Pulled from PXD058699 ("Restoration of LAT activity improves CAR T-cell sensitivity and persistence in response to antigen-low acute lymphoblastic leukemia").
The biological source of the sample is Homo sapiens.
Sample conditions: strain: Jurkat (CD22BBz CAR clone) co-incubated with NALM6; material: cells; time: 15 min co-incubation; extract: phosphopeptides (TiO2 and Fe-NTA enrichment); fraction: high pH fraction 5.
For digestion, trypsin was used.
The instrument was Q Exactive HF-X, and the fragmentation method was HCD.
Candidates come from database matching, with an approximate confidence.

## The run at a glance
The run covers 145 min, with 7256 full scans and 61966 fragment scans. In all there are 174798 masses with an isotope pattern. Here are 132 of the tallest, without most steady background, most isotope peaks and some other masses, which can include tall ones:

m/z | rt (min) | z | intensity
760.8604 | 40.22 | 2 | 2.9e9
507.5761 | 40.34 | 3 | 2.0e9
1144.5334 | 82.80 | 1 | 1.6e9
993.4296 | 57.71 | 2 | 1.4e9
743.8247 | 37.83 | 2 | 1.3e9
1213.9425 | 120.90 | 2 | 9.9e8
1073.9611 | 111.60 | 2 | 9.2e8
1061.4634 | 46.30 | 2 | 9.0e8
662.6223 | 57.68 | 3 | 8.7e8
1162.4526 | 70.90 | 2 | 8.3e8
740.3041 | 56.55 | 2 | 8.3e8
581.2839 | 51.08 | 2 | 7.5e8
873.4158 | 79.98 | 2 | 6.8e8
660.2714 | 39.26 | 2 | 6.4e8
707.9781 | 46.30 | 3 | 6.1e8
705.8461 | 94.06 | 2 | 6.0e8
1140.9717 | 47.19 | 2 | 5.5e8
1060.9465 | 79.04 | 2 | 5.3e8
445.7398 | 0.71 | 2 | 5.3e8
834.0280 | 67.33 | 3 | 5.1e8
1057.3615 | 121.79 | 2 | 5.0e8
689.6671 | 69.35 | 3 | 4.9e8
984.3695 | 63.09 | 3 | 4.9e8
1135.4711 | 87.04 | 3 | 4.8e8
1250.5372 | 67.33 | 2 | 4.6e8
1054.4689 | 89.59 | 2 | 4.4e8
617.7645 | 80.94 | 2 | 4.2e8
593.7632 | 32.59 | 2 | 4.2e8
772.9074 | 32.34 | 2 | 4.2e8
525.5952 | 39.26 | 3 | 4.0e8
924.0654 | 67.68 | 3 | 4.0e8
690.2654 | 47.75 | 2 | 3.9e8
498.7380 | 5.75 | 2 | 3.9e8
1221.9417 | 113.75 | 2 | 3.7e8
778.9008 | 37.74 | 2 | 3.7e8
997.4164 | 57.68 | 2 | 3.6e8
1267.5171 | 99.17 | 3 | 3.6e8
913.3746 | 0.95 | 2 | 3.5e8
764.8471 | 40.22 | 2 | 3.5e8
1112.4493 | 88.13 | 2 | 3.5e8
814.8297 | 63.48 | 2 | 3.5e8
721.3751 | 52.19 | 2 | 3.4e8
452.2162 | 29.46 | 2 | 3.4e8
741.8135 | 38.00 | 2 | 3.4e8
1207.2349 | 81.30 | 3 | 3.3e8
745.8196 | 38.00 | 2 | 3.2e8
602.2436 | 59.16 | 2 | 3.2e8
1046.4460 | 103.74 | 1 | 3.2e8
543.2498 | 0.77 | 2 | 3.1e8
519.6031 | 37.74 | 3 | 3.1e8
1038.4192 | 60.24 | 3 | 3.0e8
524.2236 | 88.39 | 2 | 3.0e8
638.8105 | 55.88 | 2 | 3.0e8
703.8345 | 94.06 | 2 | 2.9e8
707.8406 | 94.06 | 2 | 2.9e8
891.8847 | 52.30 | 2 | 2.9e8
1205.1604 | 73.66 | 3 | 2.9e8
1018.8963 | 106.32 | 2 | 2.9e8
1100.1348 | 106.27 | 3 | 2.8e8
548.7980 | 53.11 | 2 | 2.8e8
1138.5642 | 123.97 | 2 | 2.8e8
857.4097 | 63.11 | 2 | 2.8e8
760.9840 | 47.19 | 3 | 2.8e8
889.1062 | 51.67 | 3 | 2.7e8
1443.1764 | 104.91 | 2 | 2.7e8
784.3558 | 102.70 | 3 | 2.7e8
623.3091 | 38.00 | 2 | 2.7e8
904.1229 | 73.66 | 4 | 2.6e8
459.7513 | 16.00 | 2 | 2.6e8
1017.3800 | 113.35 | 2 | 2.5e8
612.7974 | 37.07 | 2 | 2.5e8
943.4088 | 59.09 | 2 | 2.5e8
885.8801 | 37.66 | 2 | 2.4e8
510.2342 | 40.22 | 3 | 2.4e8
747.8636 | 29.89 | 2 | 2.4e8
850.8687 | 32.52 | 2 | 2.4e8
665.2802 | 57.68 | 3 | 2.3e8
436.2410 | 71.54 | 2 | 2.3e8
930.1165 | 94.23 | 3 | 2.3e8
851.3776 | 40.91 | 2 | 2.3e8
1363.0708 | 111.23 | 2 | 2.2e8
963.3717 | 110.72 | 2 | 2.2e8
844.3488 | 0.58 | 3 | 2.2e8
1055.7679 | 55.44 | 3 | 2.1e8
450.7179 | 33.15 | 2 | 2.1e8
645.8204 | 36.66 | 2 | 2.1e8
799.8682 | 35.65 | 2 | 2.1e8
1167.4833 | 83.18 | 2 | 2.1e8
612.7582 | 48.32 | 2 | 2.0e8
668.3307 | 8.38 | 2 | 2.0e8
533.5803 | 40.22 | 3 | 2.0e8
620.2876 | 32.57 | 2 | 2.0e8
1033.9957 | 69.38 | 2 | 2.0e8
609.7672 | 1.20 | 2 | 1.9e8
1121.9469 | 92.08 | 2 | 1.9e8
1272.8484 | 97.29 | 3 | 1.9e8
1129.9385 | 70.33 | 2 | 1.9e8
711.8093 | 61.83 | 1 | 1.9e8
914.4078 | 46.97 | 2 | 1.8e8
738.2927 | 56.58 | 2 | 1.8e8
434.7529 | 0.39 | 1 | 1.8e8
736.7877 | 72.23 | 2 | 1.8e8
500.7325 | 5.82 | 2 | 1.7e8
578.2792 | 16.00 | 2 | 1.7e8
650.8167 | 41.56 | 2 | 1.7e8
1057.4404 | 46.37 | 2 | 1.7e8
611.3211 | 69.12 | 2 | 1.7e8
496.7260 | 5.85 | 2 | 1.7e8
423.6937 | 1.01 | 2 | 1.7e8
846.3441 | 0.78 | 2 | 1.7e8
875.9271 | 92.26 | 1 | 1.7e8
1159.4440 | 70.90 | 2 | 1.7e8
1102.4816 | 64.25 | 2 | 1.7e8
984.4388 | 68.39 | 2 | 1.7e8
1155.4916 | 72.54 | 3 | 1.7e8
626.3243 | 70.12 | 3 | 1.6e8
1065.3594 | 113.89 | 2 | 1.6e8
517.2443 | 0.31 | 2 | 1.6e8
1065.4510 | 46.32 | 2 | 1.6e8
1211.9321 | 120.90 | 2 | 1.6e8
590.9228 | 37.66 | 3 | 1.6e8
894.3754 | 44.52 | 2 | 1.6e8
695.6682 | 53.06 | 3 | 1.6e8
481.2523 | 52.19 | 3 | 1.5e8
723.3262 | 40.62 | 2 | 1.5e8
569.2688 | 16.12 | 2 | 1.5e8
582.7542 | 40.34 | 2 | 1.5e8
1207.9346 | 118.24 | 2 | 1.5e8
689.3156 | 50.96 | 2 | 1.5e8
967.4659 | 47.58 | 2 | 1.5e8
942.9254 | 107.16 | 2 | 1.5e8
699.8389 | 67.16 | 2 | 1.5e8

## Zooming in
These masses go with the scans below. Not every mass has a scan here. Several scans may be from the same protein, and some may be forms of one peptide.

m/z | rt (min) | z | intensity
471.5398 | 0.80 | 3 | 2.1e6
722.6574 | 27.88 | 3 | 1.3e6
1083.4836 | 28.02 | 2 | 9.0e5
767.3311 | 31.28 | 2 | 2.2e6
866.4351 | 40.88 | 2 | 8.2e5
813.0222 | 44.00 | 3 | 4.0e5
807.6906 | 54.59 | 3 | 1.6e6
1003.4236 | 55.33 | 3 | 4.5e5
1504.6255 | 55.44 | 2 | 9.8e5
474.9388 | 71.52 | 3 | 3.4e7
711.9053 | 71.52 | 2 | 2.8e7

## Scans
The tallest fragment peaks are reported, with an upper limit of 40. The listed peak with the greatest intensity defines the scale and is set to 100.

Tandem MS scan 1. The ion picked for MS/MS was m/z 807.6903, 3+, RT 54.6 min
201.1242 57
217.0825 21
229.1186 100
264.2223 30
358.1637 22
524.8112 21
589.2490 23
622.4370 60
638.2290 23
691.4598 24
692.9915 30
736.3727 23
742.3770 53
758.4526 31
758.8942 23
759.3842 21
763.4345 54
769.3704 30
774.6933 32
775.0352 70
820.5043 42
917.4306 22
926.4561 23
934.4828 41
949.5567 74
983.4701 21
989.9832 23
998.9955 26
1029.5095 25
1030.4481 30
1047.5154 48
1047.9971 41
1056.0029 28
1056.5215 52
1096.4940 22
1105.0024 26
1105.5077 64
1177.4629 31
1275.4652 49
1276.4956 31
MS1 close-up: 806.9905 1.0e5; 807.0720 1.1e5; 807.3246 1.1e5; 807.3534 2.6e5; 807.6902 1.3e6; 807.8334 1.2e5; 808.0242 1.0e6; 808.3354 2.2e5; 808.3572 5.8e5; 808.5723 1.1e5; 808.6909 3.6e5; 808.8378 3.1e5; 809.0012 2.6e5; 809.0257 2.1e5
Call: IDENS(ph)DK(+4)EMEVEES(ph)PEK(+4)IK(+4), firm
From: Formin-binding protein 4 (FNBP4, Q8N3X1)
Ions assigned: 201.12 -> a2+; 229.12 -> b2+; 264.22 -> y2+; 358.16 -> b3+; 524.81 -> y9-H3PO4++; 589.25 -> b10-H3PO4++; 622.44 -> y5+; 638.23 -> b10++; 691.46 -> y6-H3PO4+; 775.04 -> precursor-H3PO4+++; 820.50 -> y7-H3PO4+; 917.43 -> b8-H3PO4+; 926.46 -> y15-H3PO4++; 949.56 -> y8-H3PO4+; 983.47 -> y16-H3PO4++; 1029.51 -> y8-H2O+; 1030.45 -> b17-H3PO4++; 1047.52 -> y8+; 1048.00 -> y17-H3PO4++; 1105.51 -> y18-H3PO4++; 1275.47 -> b10+

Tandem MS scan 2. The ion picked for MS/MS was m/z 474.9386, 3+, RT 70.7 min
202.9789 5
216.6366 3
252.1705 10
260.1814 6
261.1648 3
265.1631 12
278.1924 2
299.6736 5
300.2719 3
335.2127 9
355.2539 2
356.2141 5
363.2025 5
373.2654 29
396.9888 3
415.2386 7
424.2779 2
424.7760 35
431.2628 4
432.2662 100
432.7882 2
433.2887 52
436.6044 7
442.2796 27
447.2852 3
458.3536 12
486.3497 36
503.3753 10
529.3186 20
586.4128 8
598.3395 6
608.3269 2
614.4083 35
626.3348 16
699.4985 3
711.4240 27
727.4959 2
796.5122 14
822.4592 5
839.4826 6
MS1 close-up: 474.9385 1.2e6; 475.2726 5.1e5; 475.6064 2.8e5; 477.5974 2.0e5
Call: R(+6)PILQLS(ph)PPGPR(+6), firm
From: Formin-binding protein 4 (FNBP4, Q8N3X1)
Ions assigned: 216.64 -> y4++; 260.18 -> b2+; 261.16 -> y2-NH3+; 265.16 -> y5++; 278.19 -> y2+; 299.67 -> y6-H3PO4++; 335.21 -> y3+; 355.25 -> b3-H2O+; 356.21 -> y7-H3PO4++; 373.27 -> b3+; 415.24 -> y4-NH3+; 432.27 -> y4+; 442.28 -> precursor-H3PO4+++; 447.29 -> b8-H3PO4++; 458.35 -> a4+; 486.35 -> b4+; 529.32 -> y5+; 586.41 -> a5+; 598.34 -> y6-H3PO4+; 614.41 -> b5+; 699.50 -> a6+; 711.42 -> y7-H3PO4+; 727.50 -> b6+; 796.51 -> b7-H3PO4+; 839.48 -> y8-H3PO4+

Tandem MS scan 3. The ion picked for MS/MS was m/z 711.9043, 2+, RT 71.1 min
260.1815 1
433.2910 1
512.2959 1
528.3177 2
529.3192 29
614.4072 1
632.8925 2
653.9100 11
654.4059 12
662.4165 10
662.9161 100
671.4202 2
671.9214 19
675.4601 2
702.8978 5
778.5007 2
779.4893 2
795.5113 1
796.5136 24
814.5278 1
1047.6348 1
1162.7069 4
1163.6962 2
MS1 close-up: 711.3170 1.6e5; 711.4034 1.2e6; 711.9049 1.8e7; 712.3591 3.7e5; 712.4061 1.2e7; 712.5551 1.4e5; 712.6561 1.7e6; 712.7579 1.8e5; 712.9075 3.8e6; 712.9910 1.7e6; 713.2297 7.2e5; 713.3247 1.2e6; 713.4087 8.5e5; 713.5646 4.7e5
The same neutral mass as scan 2, in a different charge state and at about the same time. The peaks in common include that scan's b2+, b5+ and y5+.
Call: R(+6)PILQLS(ph)PPGPR(+6), good
From: Formin-binding protein 4 (FNBP4, Q8N3X1)
Ions assigned: 260.18 -> b2+; 512.30 -> y5-NH3+; 529.32 -> y5+; 614.41 -> b5+; 662.92 -> precursor-H3PO4++; 702.90 -> precursor-H2O++; 796.51 -> b7-H3PO4+; 1047.63 -> b10-H3PO4+; 1162.71 -> y11-H3PO4+

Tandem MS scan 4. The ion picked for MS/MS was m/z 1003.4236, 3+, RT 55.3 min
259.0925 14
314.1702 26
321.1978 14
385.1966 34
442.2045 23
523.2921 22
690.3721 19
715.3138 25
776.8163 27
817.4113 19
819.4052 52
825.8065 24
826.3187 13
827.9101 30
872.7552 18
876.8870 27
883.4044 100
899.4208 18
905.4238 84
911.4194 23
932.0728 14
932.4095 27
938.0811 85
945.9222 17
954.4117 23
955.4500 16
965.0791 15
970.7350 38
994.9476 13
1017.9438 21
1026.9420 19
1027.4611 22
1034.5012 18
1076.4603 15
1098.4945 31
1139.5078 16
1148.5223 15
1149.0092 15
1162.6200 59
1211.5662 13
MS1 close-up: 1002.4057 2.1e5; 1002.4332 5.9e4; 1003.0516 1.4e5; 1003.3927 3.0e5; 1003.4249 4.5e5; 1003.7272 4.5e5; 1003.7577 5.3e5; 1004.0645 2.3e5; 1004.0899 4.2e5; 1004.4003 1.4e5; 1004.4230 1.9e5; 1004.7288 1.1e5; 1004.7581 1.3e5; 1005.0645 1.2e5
Call: ALEEGDGSVSGSS(ph)PR(+6)S(ph)DISQPASQDGM(ox)R(+6), fair; else ALEEGDGSVS(ph)GSSPR(+6)S(ph)DISQPASQDGM(ox)R(+6), speculative; else ALEEGDGSVSGS(ph)SPR(+6)S(ph)DISQPASQDGM(ox)R(+6), speculative
The doubt is over which residue is modified.
From: Formin-binding protein 4 (FNBP4, Q8N3X1)
Ions assigned, taking the likeliest candidate: 314.17 -> b3+; 321.20 -> y3-CH4SO+; 385.20 -> y3+; 442.20 -> y8++; 715.31 -> y6+; 819.41 -> y8-CH4SO+; 827.91 -> y15-H3PO4++; 876.89 -> y15++; 883.40 -> y8+; 1026.94 -> y19-H3PO4++; 1034.50 -> y10-CH4SO+; 1098.49 -> y10+; 1211.57 -> y11+

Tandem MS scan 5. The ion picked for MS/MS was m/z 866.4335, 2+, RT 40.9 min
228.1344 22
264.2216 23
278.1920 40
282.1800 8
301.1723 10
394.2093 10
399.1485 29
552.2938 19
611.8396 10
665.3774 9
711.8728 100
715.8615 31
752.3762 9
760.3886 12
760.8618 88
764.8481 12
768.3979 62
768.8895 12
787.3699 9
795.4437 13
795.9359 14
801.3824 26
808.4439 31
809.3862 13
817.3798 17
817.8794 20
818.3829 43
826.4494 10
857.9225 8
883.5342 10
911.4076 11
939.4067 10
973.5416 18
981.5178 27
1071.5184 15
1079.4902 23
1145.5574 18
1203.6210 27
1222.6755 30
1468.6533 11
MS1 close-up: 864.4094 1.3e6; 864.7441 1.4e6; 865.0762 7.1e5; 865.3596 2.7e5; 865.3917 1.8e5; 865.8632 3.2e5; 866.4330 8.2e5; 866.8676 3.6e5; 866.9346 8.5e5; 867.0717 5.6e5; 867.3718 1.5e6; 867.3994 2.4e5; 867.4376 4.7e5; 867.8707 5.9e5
Call: none found

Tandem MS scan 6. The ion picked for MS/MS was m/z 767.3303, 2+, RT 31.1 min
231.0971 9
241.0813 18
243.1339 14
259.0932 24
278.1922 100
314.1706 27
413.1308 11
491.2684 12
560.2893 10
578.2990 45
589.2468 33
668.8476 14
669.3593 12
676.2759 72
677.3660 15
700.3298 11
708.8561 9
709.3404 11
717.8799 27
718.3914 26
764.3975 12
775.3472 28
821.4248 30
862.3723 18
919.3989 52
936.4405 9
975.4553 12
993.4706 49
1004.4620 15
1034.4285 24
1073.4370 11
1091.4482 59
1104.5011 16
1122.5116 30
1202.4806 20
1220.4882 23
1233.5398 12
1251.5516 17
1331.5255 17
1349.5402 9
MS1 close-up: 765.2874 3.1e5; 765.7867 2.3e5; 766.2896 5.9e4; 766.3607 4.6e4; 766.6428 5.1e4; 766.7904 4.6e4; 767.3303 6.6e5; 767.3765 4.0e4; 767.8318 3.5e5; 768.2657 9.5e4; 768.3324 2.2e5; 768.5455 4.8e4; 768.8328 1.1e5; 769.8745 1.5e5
Call: ALEEGDGSVSGSS(ph)PR(+6), good
From: Formin-binding protein 4 (FNBP4, Q8N3X1)
Ions assigned: 231.10 -> int EE-CO; 241.08 -> int EE-H2O; 243.13 -> int LE; 259.09 -> int EE; 278.19 -> y2+; 314.17 -> b3+; 491.27 -> y5-H3PO4+; 578.30 -> y6-H3PO4+; 589.25 -> y5+; 676.28 -> y6+; 677.37 -> y7-H3PO4+; 764.40 -> y8-H3PO4+; 775.35 -> y7+; 821.42 -> y9-H3PO4+; 862.37 -> y8+; 919.40 -> y9+; 936.44 -> y10-H3PO4+; 993.47 -> y11-H3PO4+; 1034.43 -> y10+; 1073.44 -> y11-H2O+; 1091.45 -> y11+; 1122.51 -> y12-H3PO4+; 1202.48 -> y12-H2O+; 1220.49 -> y12+; 1251.55 -> y13-H3PO4+; 1331.53 -> y13-H2O+; 1349.54 -> y13+

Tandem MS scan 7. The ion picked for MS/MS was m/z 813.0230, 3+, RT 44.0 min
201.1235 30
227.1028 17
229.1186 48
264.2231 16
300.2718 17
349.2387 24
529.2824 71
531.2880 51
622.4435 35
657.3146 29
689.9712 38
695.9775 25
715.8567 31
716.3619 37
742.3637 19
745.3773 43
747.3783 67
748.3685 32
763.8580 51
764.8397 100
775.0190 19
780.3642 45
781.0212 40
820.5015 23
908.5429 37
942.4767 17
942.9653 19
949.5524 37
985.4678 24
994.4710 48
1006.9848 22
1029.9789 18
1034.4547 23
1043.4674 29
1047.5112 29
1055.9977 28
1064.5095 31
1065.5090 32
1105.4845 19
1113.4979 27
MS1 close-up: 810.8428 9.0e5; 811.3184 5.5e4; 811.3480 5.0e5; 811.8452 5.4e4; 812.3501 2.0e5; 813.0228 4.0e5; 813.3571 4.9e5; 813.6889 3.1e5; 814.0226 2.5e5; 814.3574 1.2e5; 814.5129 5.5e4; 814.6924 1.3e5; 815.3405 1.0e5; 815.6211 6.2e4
Compared with scan 1, this peptide measures about 16.00 Da heavier. The peaks in common include that scan's b2+, y2+, y5+ and y8+.
Call: IDENS(ph)DK(+4)EM(ox)EVEES(ph)PEK(+4)IK(+4), good
From: Formin-binding protein 4 (FNBP4, Q8N3X1)
Ions assigned: 201.12 -> a2+; 229.12 -> b2+; 264.22 -> y2+; 622.44 -> y5+; 780.36 -> precursor-H3PO4+++; 820.50 -> y7-H3PO4+; 949.55 -> y8-H3PO4+; 1047.51 -> y8+; 1056.00 -> y17-H3PO4++; 1113.50 -> y18-H3PO4++

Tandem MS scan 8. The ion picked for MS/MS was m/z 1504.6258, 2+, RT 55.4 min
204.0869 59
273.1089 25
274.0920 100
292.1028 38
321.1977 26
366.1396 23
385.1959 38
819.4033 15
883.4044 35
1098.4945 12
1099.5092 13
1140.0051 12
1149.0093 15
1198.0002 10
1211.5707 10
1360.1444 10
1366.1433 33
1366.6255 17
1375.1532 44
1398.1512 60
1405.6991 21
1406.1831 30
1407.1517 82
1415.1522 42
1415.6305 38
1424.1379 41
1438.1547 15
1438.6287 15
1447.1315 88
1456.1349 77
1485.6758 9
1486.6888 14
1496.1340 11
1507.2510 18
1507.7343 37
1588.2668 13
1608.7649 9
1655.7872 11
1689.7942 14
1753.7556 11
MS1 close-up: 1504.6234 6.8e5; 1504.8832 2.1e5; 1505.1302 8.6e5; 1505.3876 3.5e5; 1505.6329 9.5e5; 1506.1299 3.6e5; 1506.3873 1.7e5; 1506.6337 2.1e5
Call: ALEEGDGSVSGSS(ph)PR(+6)S(ph)DISQPASQDGM(ox)R(+6), speculative; else ALEEGDGSVSGS(ph)S(ph)PR(+6)SDISQPASQDGM(ox)R(+6), speculative; else ALEEGDGSVS(ph)GSS(ph)PR(+6)SDISQPASQDGM(ox)R(+6), speculative; else ALEEGDGS(ph)VSGSS(ph)PR(+6)SDISQPASQDGM(ox)R(+6), speculative
The doubt is over which residue is modified.
From: Formin-binding protein 4 (FNBP4, Q8N3X1), if the peptide is right
Ions assigned, taking the likeliest candidate: 321.20 -> y3-CH4SO+; 385.20 -> y3+; 819.40 -> y8-CH4SO+; 883.40 -> y8+; 1098.49 -> y10+; 1211.57 -> y11+; 1496.13 -> precursor-NH3++

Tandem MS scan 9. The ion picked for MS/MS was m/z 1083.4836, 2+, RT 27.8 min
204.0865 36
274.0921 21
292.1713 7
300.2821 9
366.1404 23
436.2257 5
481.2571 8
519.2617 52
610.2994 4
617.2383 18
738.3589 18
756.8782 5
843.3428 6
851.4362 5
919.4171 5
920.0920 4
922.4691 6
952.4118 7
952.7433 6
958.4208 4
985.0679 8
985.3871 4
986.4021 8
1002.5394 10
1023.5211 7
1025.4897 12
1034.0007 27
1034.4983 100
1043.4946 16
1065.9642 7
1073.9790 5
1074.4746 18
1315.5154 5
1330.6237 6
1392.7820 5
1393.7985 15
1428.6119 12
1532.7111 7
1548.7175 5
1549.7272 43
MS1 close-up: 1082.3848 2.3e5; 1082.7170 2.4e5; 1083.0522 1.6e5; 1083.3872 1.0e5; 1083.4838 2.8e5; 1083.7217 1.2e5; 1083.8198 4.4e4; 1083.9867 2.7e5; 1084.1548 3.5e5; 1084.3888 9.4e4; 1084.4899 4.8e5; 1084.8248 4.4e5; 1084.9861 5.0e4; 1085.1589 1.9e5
Call: TGR(+6)DT(ph)PENGETAIGAENSEK(+4), good
From: Formin-binding protein 4 (FNBP4, Q8N3X1)
Ions assigned: 436.23 -> b4+; 481.26 -> y4+; 519.26 -> b5-H3PO4+; 610.30 -> y5+; 617.24 -> b5+; 738.36 -> y7+; 843.34 -> b7+; 851.44 -> y8+; 922.47 -> y9+; 1023.52 -> y10+; 1034.50 -> precursor-H3PO4++; 1074.47 -> precursor-H2O++; 1315.52 -> b12+; 1330.62 -> b13-H3PO4+; 1428.61 -> b13+; 1532.71 -> y15-NH3+; 1549.73 -> y15+

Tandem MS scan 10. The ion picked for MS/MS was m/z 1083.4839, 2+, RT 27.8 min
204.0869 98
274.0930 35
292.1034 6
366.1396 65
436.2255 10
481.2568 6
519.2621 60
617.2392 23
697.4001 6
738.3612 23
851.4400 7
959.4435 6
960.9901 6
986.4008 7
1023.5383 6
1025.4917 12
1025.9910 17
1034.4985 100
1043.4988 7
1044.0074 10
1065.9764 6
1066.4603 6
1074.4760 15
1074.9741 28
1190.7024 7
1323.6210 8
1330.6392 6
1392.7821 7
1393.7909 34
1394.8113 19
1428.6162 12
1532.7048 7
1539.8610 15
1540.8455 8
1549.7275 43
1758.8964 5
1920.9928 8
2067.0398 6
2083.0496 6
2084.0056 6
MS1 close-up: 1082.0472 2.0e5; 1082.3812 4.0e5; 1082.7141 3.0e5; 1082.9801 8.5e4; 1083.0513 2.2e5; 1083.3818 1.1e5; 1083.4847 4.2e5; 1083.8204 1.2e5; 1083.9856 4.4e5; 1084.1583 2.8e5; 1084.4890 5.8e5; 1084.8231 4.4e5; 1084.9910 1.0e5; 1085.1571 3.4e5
The same precursor as scan 9 and at about the same time. Recurring here: that scan's b4+, b5+, b13+, y4+, y7+, y8+, y10+ and y15+.
Call: TGR(+6)DT(ph)PENGETAIGAENSEK(+4), good
From: Formin-binding protein 4 (FNBP4, Q8N3X1)
Ions assigned: 436.23 -> b4+; 481.26 -> y4+; 519.26 -> b5-H3PO4+; 617.24 -> b5+; 738.36 -> y7+; 851.44 -> y8+; 959.44 -> b19-H3PO4++; 1023.54 -> y10+; 1034.50 -> precursor-H3PO4++; 1074.48 -> precursor-H2O++; 1074.97 -> precursor-NH3++; 1323.62 -> y13+; 1330.64 -> b13-H3PO4+; 1428.62 -> b13+; 1532.70 -> y15-NH3+; 1549.73 -> y15+

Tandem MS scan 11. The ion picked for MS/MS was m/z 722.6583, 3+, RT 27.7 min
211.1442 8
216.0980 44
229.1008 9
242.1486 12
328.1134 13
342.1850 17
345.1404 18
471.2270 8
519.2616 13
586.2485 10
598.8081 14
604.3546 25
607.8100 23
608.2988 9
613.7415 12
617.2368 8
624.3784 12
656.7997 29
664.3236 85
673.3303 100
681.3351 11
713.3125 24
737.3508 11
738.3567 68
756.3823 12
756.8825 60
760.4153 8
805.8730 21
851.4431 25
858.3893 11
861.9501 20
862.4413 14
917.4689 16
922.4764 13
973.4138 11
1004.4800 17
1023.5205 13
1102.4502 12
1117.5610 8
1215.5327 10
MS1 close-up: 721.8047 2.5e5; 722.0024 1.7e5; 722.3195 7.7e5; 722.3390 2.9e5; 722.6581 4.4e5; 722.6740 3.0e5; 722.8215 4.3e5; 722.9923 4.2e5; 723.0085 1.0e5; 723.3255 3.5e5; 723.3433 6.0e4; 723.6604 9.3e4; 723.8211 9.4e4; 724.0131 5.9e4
The same neutral mass as scan 10, in a different charge state and at about the same time. The peaks in common include that scan's b5+, y7+, y8+ and y10+.
Call: TGR(+6)DT(ph)PENGETAIGAENSEK(+4), tentative; else T(ph)GR(+6)DTPENGETAIGAENSEK(+4), speculative
The doubt is over which residue is modified.
From: Formin-binding protein 4 (FNBP4, Q8N3X1)
Ions assigned, taking the likeliest candidate: 519.26 -> b5-H3PO4+; 613.74 -> b11-H2O++; 617.24 -> b5+; 681.34 -> y6+; 738.36 -> y7+; 851.44 -> y8+; 922.48 -> y9+; 1023.52 -> y10+

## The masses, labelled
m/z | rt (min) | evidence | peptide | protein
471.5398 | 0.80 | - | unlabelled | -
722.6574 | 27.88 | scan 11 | TGR(+6)DT(ph)PENGETAIGAENSEK(+4) (site uncertain) | FNBP4
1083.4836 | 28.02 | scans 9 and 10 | TGR(+6)DT(ph)PENGETAIGAENSEK(+4) | FNBP4
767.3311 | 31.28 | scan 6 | ALEEGDGSVSGSS(ph)PR(+6) | FNBP4
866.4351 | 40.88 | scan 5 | unlabelled | -
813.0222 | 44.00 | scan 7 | IDENS(ph)DK(+4)EM(ox)EVEES(ph)PEK(+4)IK(+4) | FNBP4
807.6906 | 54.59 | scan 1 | IDENS(ph)DK(+4)EMEVEES(ph)PEK(+4)IK(+4) | FNBP4
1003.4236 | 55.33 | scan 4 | ALEEGDGSVSGSS(ph)PR(+6)S(ph)DISQPASQDGM(ox)R(+6) (site uncertain) | FNBP4
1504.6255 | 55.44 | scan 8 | ALEEGDGSVSGSS(ph)PR(+6)S(ph)DISQPASQDGM(ox)R(+6) (only a guess) | FNBP4, if the peptide is right
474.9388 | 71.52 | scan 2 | R(+6)PILQLS(ph)PPGPR(+6) | FNBP4
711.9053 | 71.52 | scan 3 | R(+6)PILQLS(ph)PPGPR(+6) | FNBP4

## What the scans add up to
- Scans 1, 2, 3, 4, 6, 7, 9, 10 and 11: 5 peptides of Formin-binding protein 4 (FNBP4, Q8N3X1). These scans cover residues 12-23, 420-447 and 475-513 of its 1017 residues. Scan 8 may belong here too.